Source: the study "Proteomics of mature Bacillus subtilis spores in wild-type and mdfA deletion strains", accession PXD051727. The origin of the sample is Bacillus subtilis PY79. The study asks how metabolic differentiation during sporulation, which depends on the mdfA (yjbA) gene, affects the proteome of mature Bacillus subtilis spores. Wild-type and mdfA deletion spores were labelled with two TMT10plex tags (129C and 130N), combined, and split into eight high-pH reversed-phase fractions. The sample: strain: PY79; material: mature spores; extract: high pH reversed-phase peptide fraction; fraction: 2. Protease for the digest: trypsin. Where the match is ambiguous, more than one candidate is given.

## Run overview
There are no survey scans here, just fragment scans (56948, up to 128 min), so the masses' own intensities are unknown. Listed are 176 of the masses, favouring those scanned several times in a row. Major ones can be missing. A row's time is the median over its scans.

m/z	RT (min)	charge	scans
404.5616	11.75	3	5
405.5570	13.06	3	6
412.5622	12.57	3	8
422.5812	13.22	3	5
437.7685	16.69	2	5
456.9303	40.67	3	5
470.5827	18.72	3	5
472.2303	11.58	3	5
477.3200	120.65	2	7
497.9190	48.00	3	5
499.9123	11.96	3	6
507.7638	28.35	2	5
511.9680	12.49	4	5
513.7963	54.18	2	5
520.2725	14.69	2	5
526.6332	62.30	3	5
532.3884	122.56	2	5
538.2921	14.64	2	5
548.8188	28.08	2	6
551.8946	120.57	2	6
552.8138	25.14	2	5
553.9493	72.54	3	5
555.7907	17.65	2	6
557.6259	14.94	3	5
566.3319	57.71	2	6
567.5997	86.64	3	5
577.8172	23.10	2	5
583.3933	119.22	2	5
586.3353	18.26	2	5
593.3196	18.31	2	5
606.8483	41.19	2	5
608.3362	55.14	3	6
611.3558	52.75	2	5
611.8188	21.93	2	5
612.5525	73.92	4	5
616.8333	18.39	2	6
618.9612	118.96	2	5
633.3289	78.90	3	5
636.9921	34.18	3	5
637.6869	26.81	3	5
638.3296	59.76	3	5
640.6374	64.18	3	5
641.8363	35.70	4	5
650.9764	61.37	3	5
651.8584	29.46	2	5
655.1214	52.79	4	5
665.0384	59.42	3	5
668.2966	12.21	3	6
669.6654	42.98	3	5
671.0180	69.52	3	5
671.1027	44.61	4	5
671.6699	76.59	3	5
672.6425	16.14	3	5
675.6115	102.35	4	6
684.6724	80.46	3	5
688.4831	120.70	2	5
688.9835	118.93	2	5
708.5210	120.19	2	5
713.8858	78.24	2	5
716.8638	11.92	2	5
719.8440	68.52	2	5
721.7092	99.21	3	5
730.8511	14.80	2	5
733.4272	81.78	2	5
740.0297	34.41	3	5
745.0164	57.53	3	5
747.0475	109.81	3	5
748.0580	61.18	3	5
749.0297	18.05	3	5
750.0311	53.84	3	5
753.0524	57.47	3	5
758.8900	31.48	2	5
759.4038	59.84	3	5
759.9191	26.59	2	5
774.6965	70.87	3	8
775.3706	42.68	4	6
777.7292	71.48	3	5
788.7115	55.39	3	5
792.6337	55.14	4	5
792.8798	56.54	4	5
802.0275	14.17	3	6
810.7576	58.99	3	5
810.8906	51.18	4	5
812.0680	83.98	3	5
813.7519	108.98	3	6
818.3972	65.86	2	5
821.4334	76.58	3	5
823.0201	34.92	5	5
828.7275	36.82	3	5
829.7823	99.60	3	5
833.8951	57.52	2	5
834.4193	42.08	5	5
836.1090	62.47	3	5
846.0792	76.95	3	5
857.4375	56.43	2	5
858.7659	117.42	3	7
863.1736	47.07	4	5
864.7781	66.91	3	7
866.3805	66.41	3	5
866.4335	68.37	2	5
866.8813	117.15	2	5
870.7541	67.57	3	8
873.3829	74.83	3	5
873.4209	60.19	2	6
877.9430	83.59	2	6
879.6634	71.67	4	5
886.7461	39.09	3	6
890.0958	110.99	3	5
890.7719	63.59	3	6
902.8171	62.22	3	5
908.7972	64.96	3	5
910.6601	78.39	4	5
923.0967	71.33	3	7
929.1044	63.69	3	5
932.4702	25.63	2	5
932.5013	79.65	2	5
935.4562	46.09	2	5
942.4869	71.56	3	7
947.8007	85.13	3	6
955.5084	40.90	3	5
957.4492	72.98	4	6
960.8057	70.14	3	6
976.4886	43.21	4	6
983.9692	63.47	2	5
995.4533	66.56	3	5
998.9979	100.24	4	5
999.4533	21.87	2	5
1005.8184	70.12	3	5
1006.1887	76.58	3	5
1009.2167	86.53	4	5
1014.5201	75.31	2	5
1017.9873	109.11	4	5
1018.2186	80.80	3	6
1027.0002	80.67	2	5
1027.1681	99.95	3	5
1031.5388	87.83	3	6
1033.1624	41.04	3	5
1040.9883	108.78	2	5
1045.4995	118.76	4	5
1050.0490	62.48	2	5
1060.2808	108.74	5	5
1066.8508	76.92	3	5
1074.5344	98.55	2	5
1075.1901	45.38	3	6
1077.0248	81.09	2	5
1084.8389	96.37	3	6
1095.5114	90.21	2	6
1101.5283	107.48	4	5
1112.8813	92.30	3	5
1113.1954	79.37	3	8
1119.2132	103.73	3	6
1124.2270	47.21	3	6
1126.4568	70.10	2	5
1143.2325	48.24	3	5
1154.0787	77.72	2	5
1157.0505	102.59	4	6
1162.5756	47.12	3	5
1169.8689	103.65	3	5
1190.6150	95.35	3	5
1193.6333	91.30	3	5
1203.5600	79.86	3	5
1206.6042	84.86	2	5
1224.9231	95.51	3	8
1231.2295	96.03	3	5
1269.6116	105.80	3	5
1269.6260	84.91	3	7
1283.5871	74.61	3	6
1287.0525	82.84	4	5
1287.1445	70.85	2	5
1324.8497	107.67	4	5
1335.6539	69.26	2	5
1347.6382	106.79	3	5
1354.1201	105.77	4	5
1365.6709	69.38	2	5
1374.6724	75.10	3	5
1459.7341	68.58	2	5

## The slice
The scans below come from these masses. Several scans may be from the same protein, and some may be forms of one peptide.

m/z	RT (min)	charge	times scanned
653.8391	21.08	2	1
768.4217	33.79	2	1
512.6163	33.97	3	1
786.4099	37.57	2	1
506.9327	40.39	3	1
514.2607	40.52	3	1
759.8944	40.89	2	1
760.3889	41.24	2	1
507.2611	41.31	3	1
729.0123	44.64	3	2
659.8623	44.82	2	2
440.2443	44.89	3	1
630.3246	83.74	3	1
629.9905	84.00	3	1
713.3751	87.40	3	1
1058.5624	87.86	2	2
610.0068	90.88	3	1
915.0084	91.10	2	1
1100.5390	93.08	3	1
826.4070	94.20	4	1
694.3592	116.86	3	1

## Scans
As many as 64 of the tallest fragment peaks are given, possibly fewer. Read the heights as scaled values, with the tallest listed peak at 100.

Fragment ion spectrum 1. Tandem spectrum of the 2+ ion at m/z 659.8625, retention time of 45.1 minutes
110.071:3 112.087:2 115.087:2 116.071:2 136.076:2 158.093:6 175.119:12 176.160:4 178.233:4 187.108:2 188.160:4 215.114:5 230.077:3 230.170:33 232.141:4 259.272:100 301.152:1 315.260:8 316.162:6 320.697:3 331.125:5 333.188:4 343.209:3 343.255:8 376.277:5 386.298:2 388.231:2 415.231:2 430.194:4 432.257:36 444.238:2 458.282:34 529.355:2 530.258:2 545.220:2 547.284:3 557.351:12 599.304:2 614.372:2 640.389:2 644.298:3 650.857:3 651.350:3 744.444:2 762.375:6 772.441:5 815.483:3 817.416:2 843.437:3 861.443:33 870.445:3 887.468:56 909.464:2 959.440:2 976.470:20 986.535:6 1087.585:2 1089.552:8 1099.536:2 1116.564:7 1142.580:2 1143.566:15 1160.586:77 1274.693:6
Candidate: [TMT6plex]-LDVTNDVTGR
ID confidence: 0.99
From: Uncharacterized protein YusG (yusG, O32173)
Annotated peaks:
  887.468 b6
  432.257 y4
  458.282 b2
  861.443 y8
  230.170 intact tag
  976.470 y9
  175.119 y1
  557.351 b3
  343.255 b1
  315.260 a1
  762.375 y7
  986.535 b7
  158.093 y1-17
  316.162 y3-17
  772.441 b5
  331.125 int TND
  215.114 y2-17
  333.188 y3
  232.141 y2
  430.194 int DVTN
  547.284 y5
  650.857 p-18^2+
  870.445 b6-17
  230.077 int ND
  843.437 y8-18
  644.298 y6-17
  651.350 p-17^2+
  530.258 y5-17
  112.087 immonium R-17
  529.355 a3
  959.440 y9-17
  640.389 b4-18
  1087.585 b8
  415.231 y4-17
  744.444 a5

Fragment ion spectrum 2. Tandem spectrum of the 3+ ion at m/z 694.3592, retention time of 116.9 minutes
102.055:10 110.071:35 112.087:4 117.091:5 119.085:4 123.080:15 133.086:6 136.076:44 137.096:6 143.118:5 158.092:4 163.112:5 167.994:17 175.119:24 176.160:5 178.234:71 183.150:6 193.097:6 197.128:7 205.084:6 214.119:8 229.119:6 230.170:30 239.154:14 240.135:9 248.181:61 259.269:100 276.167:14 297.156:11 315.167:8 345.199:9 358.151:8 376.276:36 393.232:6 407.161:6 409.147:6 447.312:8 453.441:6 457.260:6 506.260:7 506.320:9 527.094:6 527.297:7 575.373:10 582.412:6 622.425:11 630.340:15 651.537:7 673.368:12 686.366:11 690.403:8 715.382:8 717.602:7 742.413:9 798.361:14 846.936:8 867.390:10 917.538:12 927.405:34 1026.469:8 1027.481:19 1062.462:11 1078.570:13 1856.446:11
Candidate: unknown

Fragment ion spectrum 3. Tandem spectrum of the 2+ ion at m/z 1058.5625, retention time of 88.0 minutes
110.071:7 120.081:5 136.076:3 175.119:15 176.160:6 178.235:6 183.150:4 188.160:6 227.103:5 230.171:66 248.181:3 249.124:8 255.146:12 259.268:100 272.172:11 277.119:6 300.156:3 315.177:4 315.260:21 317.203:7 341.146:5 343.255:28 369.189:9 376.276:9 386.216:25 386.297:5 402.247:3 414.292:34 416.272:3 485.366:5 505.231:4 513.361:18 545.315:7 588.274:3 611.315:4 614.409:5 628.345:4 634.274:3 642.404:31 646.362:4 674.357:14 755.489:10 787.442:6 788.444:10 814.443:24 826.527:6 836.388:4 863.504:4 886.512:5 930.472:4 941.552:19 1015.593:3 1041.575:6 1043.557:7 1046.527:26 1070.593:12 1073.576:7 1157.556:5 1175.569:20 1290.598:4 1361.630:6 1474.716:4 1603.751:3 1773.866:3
Candidate: [TMT6plex]-IAVELADEPIFTSDNPR
ID confidence: 0.99
From: UDP-N-acetylmuramoyl-L-alanyl-D-glutamate--2,6-diaminopimelate ligase (murE, Q03523)
Annotated peaks:
  230.171 intact tag
  414.292 b2
  642.404 b4
  343.255 b1
  1046.527 y9
  386.216 y3
  315.260 a1
  1175.569 y10
  941.552 b7
  513.361 b3
  175.119 y1
  1070.593 b8
  255.146 y2-17
  272.172 y2
  755.489 b5
  369.189 y3-17
  249.124 int FT
  826.527 b6
  1361.630 y12
  386.297 a2
  120.081 immonium F
  1157.556 y10-18
  614.409 a4
  485.366 a3
  227.103 int EP
  1290.598 y11
  836.388 y7
  1474.716 y13
  1773.866 y16
  300.156 int AVE
  588.274 y5
  1603.751 y14

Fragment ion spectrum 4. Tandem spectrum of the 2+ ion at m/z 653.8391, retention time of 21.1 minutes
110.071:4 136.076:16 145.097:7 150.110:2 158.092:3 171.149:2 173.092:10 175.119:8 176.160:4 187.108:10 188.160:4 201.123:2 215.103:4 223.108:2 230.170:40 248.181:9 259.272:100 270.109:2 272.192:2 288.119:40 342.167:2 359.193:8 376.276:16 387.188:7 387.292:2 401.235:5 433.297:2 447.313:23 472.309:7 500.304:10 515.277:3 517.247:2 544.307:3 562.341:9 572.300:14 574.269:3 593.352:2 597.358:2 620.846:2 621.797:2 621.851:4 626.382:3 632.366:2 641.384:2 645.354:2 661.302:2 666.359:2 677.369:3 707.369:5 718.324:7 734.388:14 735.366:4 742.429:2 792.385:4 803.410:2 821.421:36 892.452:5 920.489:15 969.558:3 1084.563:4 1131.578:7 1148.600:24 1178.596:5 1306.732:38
Candidate: TADVVSGDDAK[TMT6plex]
ID confidence: 0.99
From: Uncharacterized protein YusG (yusG, O32173)
Annotated peaks:
  288.119 b3
  230.170 intact tag
  821.421 y6
  447.313 y2
  376.276 y1
  920.489 y7
  734.388 y5
  173.092 b2
  562.341 y3
  359.193 a4
  145.097 a2
  387.188 b4
  677.369 y4
  270.109 b3-18
  803.410 y6-18

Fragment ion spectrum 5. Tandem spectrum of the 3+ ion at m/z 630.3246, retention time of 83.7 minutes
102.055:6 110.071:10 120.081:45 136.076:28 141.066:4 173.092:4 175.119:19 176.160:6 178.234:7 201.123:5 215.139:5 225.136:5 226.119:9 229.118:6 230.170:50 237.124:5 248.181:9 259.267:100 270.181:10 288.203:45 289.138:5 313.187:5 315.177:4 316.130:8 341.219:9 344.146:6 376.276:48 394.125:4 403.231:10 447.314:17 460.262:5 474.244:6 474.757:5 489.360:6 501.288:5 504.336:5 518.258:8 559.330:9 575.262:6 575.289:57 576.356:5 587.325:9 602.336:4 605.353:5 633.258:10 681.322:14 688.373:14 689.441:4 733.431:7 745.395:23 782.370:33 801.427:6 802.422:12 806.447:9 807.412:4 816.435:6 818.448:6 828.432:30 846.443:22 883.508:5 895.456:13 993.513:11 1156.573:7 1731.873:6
Candidate: [TMT6plex]-TEDIGTFLTYDDLR with an M+1 precursor
ID confidence: 0.99
From: Uncharacterized transcriptional regulatory protein YkoG (ykoG, O34903)
Annotated peaks:
  575.289 b3
  230.170 intact tag
  120.081 immonium F
  288.203 y2
  782.370 y6
  828.432 b6-18
  136.076 immonium Y
  745.395 b5
  846.443 b6
  175.119 y1
  681.322 y5
  688.373 b4
  895.456 y7
  993.513 b7
  403.231 y3
  518.258 y4
  818.448 a6
  229.118 int DI
  344.146 int DDL
  102.055 immonium E
  201.123 int DI-28
  215.139 int LT
  460.262 b2
  394.125 int YDD

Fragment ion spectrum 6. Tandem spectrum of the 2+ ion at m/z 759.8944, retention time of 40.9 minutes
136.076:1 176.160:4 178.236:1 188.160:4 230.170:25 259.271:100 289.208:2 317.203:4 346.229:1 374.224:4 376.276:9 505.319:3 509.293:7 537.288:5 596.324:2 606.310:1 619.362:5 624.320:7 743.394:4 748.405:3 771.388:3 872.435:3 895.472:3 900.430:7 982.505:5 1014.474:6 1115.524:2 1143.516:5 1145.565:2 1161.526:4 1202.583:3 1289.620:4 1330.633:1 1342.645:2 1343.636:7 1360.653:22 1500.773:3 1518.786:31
Candidate: [TMT6plex]-SGYSFENEK[TMT6plex]
ID confidence: 0.99
From: Uncharacterized protein YusG (yusG, O32173)
Annotated peaks:
  1518.786 p
  230.170 intact tag
  376.276 y1
  509.293 a3
  900.430 b6
  624.320 b4
  1014.474 b7
  619.362 y3
  1143.516 b8
  537.288 b3
  982.505 y6
  317.203 b1
  374.224 b2
  743.394 a5
  748.405 y4
  1202.583 y8
  771.388 b5
  505.319 y2
  895.472 y5
  872.435 a6
  289.208 a1
  1115.524 a8
  596.324 a4
  1145.565 y7
  606.310 b4-18
  136.076 immonium Y
  346.229 a2

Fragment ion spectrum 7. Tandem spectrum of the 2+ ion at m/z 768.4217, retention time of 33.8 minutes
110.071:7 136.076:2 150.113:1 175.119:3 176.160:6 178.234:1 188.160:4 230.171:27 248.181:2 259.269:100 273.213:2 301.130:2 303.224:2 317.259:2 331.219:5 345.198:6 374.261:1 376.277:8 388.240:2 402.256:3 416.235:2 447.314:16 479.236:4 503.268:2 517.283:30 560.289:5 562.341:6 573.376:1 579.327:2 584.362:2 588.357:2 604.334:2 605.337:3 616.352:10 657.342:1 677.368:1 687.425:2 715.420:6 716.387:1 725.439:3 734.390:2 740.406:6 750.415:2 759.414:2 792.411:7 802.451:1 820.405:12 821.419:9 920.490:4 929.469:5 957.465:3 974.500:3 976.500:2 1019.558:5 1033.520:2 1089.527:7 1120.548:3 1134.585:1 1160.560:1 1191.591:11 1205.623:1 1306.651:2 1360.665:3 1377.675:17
Compared with scan 4, the neutral mass is about 229.17 Da heavier. Shared peaks include scan 4's y1, y2, y3, y4, y5, y6 and y7. Shifted by that mass: scan 4's b2 to 402.256, b3 to 517.283, b4 to 616.352.
Candidate: [TMT6plex]-TADVVSGDDAK[TMT6plex]
ID confidence: 0.99
From: Uncharacterized protein YusG (yusG, O32173)
Annotated peaks:
  517.283 b3
  230.171 intact tag
  447.314 y2
  616.352 b4
  821.419 y6
  376.277 y1
  1089.527 b9
  715.420 b5
  562.341 y3
  1019.558 y8
  331.219 b1
  920.490 y7
  974.500 b8
  402.256 b2
  734.390 y5
  303.224 a1
  588.357 a4
  759.414 p-18^2+
  687.425 a5
  1205.623 y10
  802.451 b6
  1134.585 y9
  1160.560 b10
  374.261 a2
  677.368 y4

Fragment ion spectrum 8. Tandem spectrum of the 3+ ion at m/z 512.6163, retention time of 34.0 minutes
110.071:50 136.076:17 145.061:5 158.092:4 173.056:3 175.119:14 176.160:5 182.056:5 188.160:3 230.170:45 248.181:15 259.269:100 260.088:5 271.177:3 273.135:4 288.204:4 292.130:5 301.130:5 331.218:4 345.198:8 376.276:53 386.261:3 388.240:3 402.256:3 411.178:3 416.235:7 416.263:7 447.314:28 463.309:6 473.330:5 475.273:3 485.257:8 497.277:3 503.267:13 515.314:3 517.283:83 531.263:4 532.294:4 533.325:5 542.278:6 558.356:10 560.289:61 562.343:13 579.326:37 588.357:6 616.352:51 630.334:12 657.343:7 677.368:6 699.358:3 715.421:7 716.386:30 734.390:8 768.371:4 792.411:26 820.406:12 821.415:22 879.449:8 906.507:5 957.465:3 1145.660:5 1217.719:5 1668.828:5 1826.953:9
Same neutral mass as scan 7, in a different charge state and at about the same time. Recurring here: scan 7's b4, b5, y1, y2, y3, y4, y5 and y6.
Candidate: [TMT6plex]-TADVVSGDDAK[TMT6plex]
ID confidence: 0.99
From: Uncharacterized protein YusG (yusG, O32173)
Annotated peaks:
  517.283 b3
  376.276 y1
  616.352 b4
  230.170 intact tag
  716.386 y5-18
  447.314 y2
  821.415 y6
  562.343 y3
  734.390 y5
  715.421 b5
  677.368 y4
  588.357 a4
  260.088 int SGD
  331.218 b1
  402.256 b2
Likely interfering peptide: [TMT6plex]-DASGPYHYQLR (3+), giving y1 175.119, y2 288.204, b2 416.235, y3 416.263, b3 503.267, b4 560.289, y4 579.326, b5 657.343, b6 820.406, y6 879.449, b7 957.465

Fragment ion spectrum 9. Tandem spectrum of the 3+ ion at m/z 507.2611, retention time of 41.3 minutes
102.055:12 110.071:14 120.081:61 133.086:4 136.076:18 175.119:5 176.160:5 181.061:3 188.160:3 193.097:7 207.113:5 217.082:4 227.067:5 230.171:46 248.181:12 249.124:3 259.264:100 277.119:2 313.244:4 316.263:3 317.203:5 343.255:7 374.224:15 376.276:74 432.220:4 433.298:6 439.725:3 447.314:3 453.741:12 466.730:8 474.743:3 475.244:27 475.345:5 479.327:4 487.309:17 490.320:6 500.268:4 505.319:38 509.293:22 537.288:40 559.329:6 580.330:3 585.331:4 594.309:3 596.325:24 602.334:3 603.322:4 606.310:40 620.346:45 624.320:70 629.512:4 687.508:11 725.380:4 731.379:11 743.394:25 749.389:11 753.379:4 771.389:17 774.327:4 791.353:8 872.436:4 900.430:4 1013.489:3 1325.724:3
Compared with scan 6, the neutral mass is about 0.99 Da heavier. Recurring here: that scan's b1, b2, b3, b4, b5, b6, y1 and y2. Shifted by that mass: that scan's y3 to 620.346, y4 to 749.389.
Candidate: [TMT6plex]-SGYSFEN[Deamidated]EK[TMT6plex]
ID confidence: 0.99
From: Uncharacterized protein YusG (yusG, O32173)
Annotated peaks:
  376.276 y1
  624.320 b4
  120.081 immonium F
  230.171 intact tag
  620.346 y3
  606.310 b4-18
  537.288 b3
  505.319 y2
  743.394 a5
  596.325 a4
  509.293 a3
  136.076 immonium Y
  771.389 b5
  487.309 y2-18
  374.224 b2
  102.055 immonium E
  749.389 y4
  731.379 y4-18
  317.203 b1
  753.379 b5-18
  603.322 y3-17
  900.430 b6
  872.436 a6
  249.124 int FE-28
  602.334 y3-18
  439.725 y5-18^2+
  277.119 int FE

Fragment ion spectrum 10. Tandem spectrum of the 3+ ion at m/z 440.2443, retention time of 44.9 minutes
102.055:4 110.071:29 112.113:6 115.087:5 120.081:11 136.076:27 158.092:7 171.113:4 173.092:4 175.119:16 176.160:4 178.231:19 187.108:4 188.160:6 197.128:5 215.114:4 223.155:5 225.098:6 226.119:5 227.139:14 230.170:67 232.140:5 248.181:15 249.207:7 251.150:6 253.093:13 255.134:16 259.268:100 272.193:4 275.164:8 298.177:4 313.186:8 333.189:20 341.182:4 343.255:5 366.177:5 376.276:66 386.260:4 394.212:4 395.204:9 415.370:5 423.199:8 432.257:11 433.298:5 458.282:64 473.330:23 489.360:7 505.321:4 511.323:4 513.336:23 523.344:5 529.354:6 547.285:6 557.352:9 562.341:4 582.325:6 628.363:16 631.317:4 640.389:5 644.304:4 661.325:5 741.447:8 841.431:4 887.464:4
Same neutral mass as scan 1, at another charge and at about the same time. The peaks in common include scan 1's b2, b3, b6, y1, y2, y3, y4 and y5.
Candidate: [TMT6plex]-LDVTNDVTGR
ID confidence: 0.99
From: Uncharacterized protein YusG (yusG, O32173)
Annotated peaks:
  230.170 intact tag
  458.282 b2
  333.189 y3
  175.119 y1
  432.257 y4
  557.352 b3
  158.092 y1-17
  529.354 a3
  547.285 y5
  343.255 b1
  232.140 y2
  640.389 b4-18
  661.325 y6
  215.114 y2-17
  644.304 y6-17
  887.464 b6

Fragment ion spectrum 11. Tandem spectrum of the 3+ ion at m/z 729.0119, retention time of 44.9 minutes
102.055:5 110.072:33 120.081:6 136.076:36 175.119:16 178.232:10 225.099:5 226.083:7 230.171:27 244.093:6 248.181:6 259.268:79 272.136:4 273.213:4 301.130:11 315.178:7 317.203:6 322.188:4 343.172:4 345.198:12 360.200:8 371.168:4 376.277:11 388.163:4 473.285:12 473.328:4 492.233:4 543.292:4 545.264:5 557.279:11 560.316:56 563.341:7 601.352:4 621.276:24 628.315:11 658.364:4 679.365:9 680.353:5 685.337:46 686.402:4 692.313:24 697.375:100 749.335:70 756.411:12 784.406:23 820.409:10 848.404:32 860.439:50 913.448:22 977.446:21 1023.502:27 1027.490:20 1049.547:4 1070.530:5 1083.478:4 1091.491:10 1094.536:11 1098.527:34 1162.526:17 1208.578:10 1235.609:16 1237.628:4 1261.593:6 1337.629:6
Candidate: [TMT6plex]-DM[Oxidation]EAGVENAYYHSIANR
ID confidence: 0.99
From: UDP-N-acetylmuramoyl-L-alanyl-D-glutamate--2,6-diaminopimelate ligase (murE, Q03523)
Annotated peaks:
  697.375 y6
  749.335 b5
  560.316 y5
  860.439 y7
  685.337 b5-64
  136.076 immonium Y
  1098.527 b9-64
  110.072 immonium H
  848.404 b6
  1023.502 y8
  230.171 intact tag
  621.276 b3
  692.313 b4
  784.406 b6-64
  913.448 b7-64
  977.446 b7
  1027.490 b8-64
  1162.526 b9
  175.119 y1
  473.285 y4
  345.198 b1
  1094.536 y9
  628.315 b4-64
  557.279 b3-64
  301.130 int YH
  1091.491 b8
  820.409 a6
  1208.578 y10
  679.365 y6-18
  360.200 y3
  226.083 int EN-18
  1337.629 y11
  1261.593 b10-64
  317.203 a1
  244.093 int EN
  102.055 immonium E
  225.099 int HS
  680.353 y6-17
  492.233 b2
  343.172 y3-17
  388.163 int YHS
  272.136 y2-17
  543.292 y5-17

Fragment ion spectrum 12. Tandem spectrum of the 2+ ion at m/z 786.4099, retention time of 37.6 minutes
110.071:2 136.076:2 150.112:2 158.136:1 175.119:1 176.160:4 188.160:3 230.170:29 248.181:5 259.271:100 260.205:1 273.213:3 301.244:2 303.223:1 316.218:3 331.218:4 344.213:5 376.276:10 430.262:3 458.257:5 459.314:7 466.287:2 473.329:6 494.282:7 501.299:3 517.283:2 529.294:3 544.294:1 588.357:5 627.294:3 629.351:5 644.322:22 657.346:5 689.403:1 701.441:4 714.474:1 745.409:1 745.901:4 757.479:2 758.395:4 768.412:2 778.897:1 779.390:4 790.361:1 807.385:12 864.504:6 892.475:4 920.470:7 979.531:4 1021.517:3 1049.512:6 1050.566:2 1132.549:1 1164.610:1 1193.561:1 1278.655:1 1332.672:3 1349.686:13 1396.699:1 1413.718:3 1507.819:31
Candidate: [TMT6plex]-NNADYIEM[Oxidation]K[TMT6plex]
ID confidence: 0.99
From: Serine-protein kinase RsbW (rsbW, P17904)
Annotated peaks:
  230.170 intact tag
  644.322 b4
  807.385 b5
  376.276 y1
  459.314 y2-64
  920.470 b6
  1049.512 b7
  864.504 y5-64
  458.257 b2
  588.357 y3-64
  344.213 b1
  892.475 a6
  701.441 y4-64
  779.390 a5
  979.531 y6-64
  430.262 a2
  529.294 b3
  627.294 b4-17
  316.218 a1
  1021.517 a7
  501.299 a3
  1050.566 y7-64
  136.076 immonium Y
  1164.610 y8-64
  1132.549 b8-64
  790.361 b5-17

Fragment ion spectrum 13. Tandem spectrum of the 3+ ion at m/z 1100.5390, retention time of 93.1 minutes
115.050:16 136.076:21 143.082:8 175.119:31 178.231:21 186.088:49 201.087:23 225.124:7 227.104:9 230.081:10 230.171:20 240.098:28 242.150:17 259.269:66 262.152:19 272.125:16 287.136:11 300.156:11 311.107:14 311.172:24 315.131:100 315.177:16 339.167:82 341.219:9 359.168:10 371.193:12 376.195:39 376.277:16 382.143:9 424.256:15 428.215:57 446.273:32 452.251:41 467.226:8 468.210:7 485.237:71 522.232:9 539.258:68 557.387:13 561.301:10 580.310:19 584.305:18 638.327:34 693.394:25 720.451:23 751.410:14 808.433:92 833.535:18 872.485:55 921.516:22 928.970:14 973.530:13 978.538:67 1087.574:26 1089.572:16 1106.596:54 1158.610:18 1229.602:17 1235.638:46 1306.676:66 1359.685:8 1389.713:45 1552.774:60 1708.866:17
Candidate: [TMT6plex]-LLTYLTTEPSVNDSQDPEITSIEM[Oxidation]DSR
ID confidence: 0.60
From: UDP-N-acetylmuramoyl-L-alanyl-D-glutamate--2,6-diaminopimelate ligase (murE, Q03523), if the peptide is right
Annotated peaks:
  175.119 y1
  720.451 b4
  136.076 immonium Y
  230.171 intact tag
  262.152 y2
  833.535 b5
  1229.602 y11-64
  557.387 b3
  359.168 y3-18

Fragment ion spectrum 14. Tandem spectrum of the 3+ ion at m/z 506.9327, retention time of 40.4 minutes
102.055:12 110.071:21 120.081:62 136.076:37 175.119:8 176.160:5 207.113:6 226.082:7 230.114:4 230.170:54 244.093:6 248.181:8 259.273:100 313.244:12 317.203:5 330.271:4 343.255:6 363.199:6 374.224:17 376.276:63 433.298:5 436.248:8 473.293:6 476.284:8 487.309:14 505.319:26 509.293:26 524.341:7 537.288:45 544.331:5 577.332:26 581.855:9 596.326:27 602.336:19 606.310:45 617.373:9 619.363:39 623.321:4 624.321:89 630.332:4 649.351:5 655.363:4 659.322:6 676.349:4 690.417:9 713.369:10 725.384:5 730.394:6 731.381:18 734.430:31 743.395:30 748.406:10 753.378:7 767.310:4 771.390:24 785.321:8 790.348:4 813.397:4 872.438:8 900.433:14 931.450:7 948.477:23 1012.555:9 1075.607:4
Same neutral mass as scan 6, in a different charge state. Recurring here: that scan's b3, b4, b5, b6, y1, y2, y3 and y4.
Candidate: [TMT6plex]-SGYSFENEK[TMT6plex]
ID confidence: 0.99
From: Uncharacterized protein YusG (yusG, O32173)
Annotated peaks:
  624.321 b4
  376.276 y1
  120.081 immonium F
  230.170 intact tag
  537.288 b3
  606.310 b4-18
  619.363 y3
  136.076 immonium Y
  743.395 a5
  596.326 a4
  505.319 y2
  509.293 a3
  771.390 b5
  602.336 y3-17
  731.381 y4-17
  374.224 b2
  487.309 y2-18
  900.433 b6
  102.055 immonium E
  748.406 y4
  872.438 a6
  753.378 b5-18
  226.082 int EN-18
  730.394 y4-18
  244.093 int EN
  317.203 b1

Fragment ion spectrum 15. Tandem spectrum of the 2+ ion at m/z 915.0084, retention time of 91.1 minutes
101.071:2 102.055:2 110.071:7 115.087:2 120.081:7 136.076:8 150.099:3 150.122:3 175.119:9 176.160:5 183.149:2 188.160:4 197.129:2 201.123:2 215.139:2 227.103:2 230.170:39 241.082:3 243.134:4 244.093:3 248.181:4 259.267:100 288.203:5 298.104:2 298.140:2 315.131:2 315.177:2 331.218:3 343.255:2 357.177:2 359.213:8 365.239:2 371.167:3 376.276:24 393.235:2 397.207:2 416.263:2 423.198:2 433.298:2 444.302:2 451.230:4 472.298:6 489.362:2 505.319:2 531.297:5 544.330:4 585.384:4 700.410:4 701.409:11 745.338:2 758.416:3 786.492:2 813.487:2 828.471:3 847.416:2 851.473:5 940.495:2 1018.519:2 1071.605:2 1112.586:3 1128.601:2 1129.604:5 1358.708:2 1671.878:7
Candidate: [TMT6plex]-ELLDQLENAGVEIR with an M+1 precursor
ID confidence: 0.90
From: Gamma-glutamyl phosphate reductase (proA, P39821)
Annotated peaks:
  230.170 intact tag
  701.409 b4 iso1
  175.119 y1
  359.213 b1
  472.298 b2
  288.203 y2
  1129.604 y10 iso1
  585.384 b3
  700.410 b4
  828.471 b5
  331.218 a1
  758.416 y7
  102.055 immonium E
  1128.601 y10
  444.302 a2
  101.071 immonium Q

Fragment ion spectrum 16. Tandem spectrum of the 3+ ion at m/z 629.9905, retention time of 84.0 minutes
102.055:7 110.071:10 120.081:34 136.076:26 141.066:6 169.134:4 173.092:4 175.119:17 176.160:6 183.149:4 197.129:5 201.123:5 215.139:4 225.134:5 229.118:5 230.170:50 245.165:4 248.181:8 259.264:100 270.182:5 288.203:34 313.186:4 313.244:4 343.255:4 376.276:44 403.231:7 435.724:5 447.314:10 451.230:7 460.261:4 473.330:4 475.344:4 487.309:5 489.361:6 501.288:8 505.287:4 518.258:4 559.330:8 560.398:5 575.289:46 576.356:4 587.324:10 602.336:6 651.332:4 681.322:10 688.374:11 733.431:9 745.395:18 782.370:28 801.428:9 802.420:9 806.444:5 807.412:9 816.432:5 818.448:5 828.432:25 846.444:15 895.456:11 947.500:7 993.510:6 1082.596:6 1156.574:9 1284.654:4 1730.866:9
Candidate: [TMT6plex]-TEDIGTFLTYDDLR
ID confidence: 0.99
From: Uncharacterized transcriptional regulatory protein YkoG (ykoG, O34903)
Annotated peaks:
  230.170 intact tag
  575.289 b3
  120.081 immonium F
  288.203 y2
  782.370 y6
  136.076 immonium Y
  828.432 b6-18
  745.395 b5
  175.119 y1
  846.444 b6
  895.456 y7
  688.374 b4
  681.322 y5
  403.231 y3
  102.055 immonium E
  993.510 b7
  818.448 a6
  460.261 b2
  518.258 y4

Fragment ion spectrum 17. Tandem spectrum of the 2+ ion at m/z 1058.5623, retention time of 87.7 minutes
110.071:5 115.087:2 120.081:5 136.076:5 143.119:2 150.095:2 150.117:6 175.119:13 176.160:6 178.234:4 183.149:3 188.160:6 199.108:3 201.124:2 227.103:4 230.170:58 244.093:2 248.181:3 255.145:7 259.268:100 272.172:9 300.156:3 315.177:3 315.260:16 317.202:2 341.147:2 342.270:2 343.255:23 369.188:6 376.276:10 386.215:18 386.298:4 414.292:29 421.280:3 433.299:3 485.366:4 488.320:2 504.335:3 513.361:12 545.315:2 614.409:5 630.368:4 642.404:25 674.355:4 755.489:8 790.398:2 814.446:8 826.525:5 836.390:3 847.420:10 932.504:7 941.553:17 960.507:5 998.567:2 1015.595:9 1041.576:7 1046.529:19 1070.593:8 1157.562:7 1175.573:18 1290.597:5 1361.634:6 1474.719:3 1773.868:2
Same precursor as scan 3 and at about the same time. Recurring here: that scan's y3, y7, y9, y10, y11, y12, y13 and y16.
Candidate: [TMT6plex]-IAVELADEPIFTSDNPR
ID confidence: 0.99
From: UDP-N-acetylmuramoyl-L-alanyl-D-glutamate--2,6-diaminopimelate ligase (murE, Q03523)
Annotated peaks:
  230.170 intact tag
  414.292 b2
  642.404 b4
  343.255 b1
  1046.529 y9
  386.215 y3
  1175.573 y10
  941.553 b7
  315.260 a1
  175.119 y1
  513.361 b3
  272.172 y2
  1070.593 b8
  755.489 b5
  255.145 y2-17
  1157.562 y10-18
  369.188 y3-17
  1361.634 y12
  614.409 a4
  120.081 immonium F
  826.525 b6
  1290.597 y11
  227.103 int EP
  485.366 a3
  386.298 a2
  1474.719 y13
  836.390 y7
  199.108 int EP-28
  300.156 int AVE
  1773.868 y16

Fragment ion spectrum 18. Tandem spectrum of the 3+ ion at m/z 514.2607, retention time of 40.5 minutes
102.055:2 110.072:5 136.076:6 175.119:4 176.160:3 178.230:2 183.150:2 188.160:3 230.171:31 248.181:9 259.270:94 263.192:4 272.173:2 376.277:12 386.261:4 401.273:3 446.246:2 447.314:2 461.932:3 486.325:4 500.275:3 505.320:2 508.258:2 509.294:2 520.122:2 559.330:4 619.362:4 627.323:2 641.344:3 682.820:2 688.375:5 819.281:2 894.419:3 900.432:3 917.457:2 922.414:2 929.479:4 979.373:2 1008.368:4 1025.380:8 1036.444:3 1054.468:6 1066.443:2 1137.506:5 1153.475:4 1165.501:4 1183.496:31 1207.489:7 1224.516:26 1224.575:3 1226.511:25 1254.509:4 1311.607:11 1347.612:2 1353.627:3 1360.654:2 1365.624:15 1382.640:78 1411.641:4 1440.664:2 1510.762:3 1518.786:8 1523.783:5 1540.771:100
Candidate: [TMT6plex]-SGYSFENEK[TMT6plex] with a sodium ion in place of a proton (+21.982 Da) (unlocalised)
ID confidence: 0.40
From: Uncharacterized protein YusG (yusG, O32173), if the peptide is right
Annotated peaks:
  1540.771 p
  230.171 intact tag
  376.277 y1
  136.076 immonium Y
  1137.506 a8
  619.362 y3
  1165.501 b8
  1224.575 y8
  900.432 y5-17
  894.419 a6
  922.414 b6
  508.258 p-18^3+
  505.320 y2
  509.294 a3
  102.055 immonium E
  917.457 y5

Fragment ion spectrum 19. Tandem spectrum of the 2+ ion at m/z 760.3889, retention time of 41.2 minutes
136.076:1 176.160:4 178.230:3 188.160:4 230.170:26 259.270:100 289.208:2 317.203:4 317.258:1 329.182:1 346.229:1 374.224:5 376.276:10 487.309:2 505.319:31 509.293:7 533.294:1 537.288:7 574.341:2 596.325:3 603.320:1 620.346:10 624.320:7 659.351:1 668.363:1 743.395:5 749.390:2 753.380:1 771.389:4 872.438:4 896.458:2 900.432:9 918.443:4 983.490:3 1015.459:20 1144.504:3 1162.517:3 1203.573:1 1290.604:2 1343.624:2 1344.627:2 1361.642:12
Same neutral mass as scan 9, at another charge and at about the same time. Recurring here: that scan's b3, b4, b5, b6, y1, y2, y3 and y4.
Candidate: [TMT6plex]-SGYSFEN[Deamidated]EK[TMT6plex]
ID confidence: 0.99
From: Uncharacterized protein YusG (yusG, O32173)
Annotated peaks:
  505.319 y2
  230.170 intact tag
  1015.459 b7
  620.346 y3
  376.276 y1
  900.432 b6
  509.293 a3
  624.320 b4
  537.288 b3
  743.395 a5
  374.224 b2
  771.389 b5
  872.438 a6
  317.203 b1
  596.325 a4
  983.490 y6
  1144.504 b8
  487.309 y2-18
  749.390 y4
  896.458 y5
  289.208 a1
  603.320 y3-17
  1203.573 y8
  753.380 b5-18
  346.229 a2
  136.076 immonium Y

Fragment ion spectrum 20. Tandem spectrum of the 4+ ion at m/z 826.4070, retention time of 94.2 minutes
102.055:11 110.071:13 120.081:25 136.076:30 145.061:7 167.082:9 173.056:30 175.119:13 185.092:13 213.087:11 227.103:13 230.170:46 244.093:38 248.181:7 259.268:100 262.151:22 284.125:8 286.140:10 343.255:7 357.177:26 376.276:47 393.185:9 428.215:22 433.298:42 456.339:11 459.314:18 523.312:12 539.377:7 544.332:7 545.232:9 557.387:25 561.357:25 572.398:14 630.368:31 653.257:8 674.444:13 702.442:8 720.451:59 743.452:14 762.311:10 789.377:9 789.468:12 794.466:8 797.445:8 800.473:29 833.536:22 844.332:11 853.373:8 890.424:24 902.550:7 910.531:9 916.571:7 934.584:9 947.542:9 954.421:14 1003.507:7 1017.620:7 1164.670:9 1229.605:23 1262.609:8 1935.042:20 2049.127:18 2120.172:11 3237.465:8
Candidate: [TMT6plex]-LLTYLTTEPSVNDSQDPEITSIEM[Oxidation]DSR with an M+3 precursor
ID confidence: 0.65
Also possible: [TMT6plex]-LLTYLTTEPSVN[Deamidated]DSQDPEITSIEM[Oxidation]DSR with an M+2 precursor (0.20); [TMT6plex]-LLTYLTTEPSVNDSQ[Deamidated]DPEITSIEM[Oxidation]DSR with an M+2 precursor (0.05)
From: UDP-N-acetylmuramoyl-L-alanyl-D-glutamate--2,6-diaminopimelate ligase (murE, Q03523)
Annotated peaks under the best match:
  720.451 b4
  230.170 intact tag
  136.076 immonium Y
  557.387 b3
  890.424 y8-64
  1229.605 y11-64
  833.536 b5
  262.151 y2
  954.421 y8
  175.119 y1
  102.055 immonium E
  456.339 b2
  934.584 b6
  1164.670 b8
  789.377 y7-64
  853.373 y7
  702.442 b4-18
  653.257 y5
  343.255 b1
  1017.620 b7-18
  1003.507 y9-64
  539.377 b3-18
  916.571 b6-18

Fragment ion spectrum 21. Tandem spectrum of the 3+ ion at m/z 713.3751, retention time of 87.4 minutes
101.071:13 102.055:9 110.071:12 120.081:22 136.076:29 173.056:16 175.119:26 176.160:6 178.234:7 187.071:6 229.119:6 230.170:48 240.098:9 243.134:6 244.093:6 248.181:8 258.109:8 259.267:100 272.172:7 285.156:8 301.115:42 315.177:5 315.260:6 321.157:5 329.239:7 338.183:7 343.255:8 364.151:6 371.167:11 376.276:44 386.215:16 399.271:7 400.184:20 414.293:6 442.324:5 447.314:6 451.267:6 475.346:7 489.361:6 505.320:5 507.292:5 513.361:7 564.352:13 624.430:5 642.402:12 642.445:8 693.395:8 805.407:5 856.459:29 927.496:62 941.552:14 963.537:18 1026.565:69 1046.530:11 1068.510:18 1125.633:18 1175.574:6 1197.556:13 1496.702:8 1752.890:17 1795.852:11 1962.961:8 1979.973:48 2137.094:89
Relative to scan 3, this peptide measures about 21.99 Da heavier. Recurring here: scan 3's b1, b2, b3, b4, b7, y1, y2 and y3. Moved by the same mass: scan 3's y9 to 1068.510, y10 to 1197.556, y13 to 1496.702, y16 to 1795.852.
Candidate: [TMT6plex]-IAVELADEPIFTSDNPR, carrying a sodium ion in place of a proton (+21.982 Da) at an undetermined site
ID confidence: 0.90
From: UDP-N-acetylmuramoyl-L-alanyl-D-glutamate--2,6-diaminopimelate ligase (murE, Q03523)
Annotated peaks:
  230.170 intact tag
  175.119 y1
  120.081 immonium F
  1068.510 y9
  1752.890 b14
  386.215 y3
  941.552 b7
  1197.556 y10
  642.402 b4
  1795.852 y16
  102.055 immonium E
  1496.702 y13
  343.255 b1
  513.361 b3
  272.172 y2
  315.260 a1
  414.293 b2

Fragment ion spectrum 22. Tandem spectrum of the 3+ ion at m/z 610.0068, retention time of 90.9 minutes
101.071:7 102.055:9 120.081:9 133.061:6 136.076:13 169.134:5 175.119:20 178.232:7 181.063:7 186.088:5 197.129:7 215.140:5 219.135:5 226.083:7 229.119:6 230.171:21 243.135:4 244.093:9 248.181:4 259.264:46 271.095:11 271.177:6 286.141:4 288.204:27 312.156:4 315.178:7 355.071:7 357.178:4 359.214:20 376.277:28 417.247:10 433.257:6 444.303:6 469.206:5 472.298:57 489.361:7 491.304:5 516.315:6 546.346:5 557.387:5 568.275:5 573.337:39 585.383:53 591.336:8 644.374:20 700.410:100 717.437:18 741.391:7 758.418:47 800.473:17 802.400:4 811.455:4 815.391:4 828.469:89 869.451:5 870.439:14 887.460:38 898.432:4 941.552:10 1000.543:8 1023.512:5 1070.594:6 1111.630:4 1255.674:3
Candidate: [TMT6plex]-ELLDQLENAGVEIR
ID confidence: 0.99
From: Gamma-glutamyl phosphate reductase (proA, P39821)
Annotated peaks:
  700.410 b4
  828.469 b5
  472.298 b2
  585.383 b3
  758.418 y7
  573.337 y5
  887.460 y8
  288.204 y2
  230.171 intact tag
  175.119 y1
  644.374 y6
  359.214 b1
  800.473 a5
  870.439 y8-17
  941.552 b6
  417.247 y3
  244.093 int DQ
  102.055 immonium E
  1000.543 y9
  741.391 y7-17
  101.071 immonium Q
  516.315 y4
  1070.594 b7
  271.177 y2-17
  229.119 int LD
  444.303 a2
  557.387 a3
  869.451 y8-18
  215.140 int LE-28
  186.088 int NA
  243.135 int LE
  286.141 int GVE
  357.178 int LDQ
  1255.674 b9

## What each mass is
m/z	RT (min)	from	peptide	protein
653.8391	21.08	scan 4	TADVVSGDDAK[TMT6plex]	yusG
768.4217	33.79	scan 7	[TMT6plex]-TADVVSGDDAK[TMT6plex]	yusG
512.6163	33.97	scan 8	[TMT6plex]-TADVVSGDDAK[TMT6plex]	yusG
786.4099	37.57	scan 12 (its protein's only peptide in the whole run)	[TMT6plex]-NNADYIEM[Oxidation]K[TMT6plex]	rsbW (rests on one peptide)
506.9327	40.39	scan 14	[TMT6plex]-SGYSFENEK[TMT6plex]	yusG
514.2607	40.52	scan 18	[TMT6plex]-SGYSFENEK[TMT6plex] + a sodium ion in place of a proton (+21.982 Da) (site open) (only a guess)	yusG, if the peptide is right
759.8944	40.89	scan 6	[TMT6plex]-SGYSFENEK[TMT6plex]	yusG
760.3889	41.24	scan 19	[TMT6plex]-SGYSFEN[Deamidated]EK[TMT6plex]	yusG
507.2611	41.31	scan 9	[TMT6plex]-SGYSFEN[Deamidated]EK[TMT6plex]	yusG
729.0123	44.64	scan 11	[TMT6plex]-DM[Oxidation]EAGVENAYYHSIANR	murE
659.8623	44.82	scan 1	[TMT6plex]-LDVTNDVTGR	yusG
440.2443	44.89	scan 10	[TMT6plex]-LDVTNDVTGR	yusG
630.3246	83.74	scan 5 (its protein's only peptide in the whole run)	[TMT6plex]-TEDIGTFLTYDDLR with an M+1 precursor	ykoG (rests on one peptide)
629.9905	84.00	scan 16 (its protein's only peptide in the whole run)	[TMT6plex]-TEDIGTFLTYDDLR	ykoG (rests on one peptide)
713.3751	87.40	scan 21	[TMT6plex]-IAVELADEPIFTSDNPR + a sodium ion in place of a proton (+21.982 Da) (site open)	murE
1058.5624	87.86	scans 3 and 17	[TMT6plex]-IAVELADEPIFTSDNPR	murE
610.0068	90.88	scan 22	[TMT6plex]-ELLDQLENAGVEIR	proA
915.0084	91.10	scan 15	[TMT6plex]-ELLDQLENAGVEIR with an M+1 precursor	proA
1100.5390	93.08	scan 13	[TMT6plex]-LLTYLTTEPSVNDSQDPEITSIEM[Oxidation]DSR (uncertain)	murE, if the peptide is right
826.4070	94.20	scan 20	[TMT6plex]-LLTYLTTEPSVNDSQDPEITSIEM[Oxidation]DSR with an M+3 precursor (uncertain)	murE
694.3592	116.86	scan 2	not assigned	-

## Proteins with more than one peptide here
- Scans 1, 4, 6, 7, 8, 9, 10, 14 and 19: 3 peptides of Uncharacterized protein YusG (yusG, O32173). These scans cover residues 8-17, 45-53 and 57-67 of its 78 residues. Scan 18 may belong here too.
- Scans 3, 11, 17, 20 and 21: 3 peptides of UDP-N-acetylmuramoyl-L-alanyl-D-glutamate--2,6-diaminopimelate ligase (murE, Q03523). These scans cover residues 6-32, 395-411 and 421-437 of its 494 residues. Scan 13 may belong here too.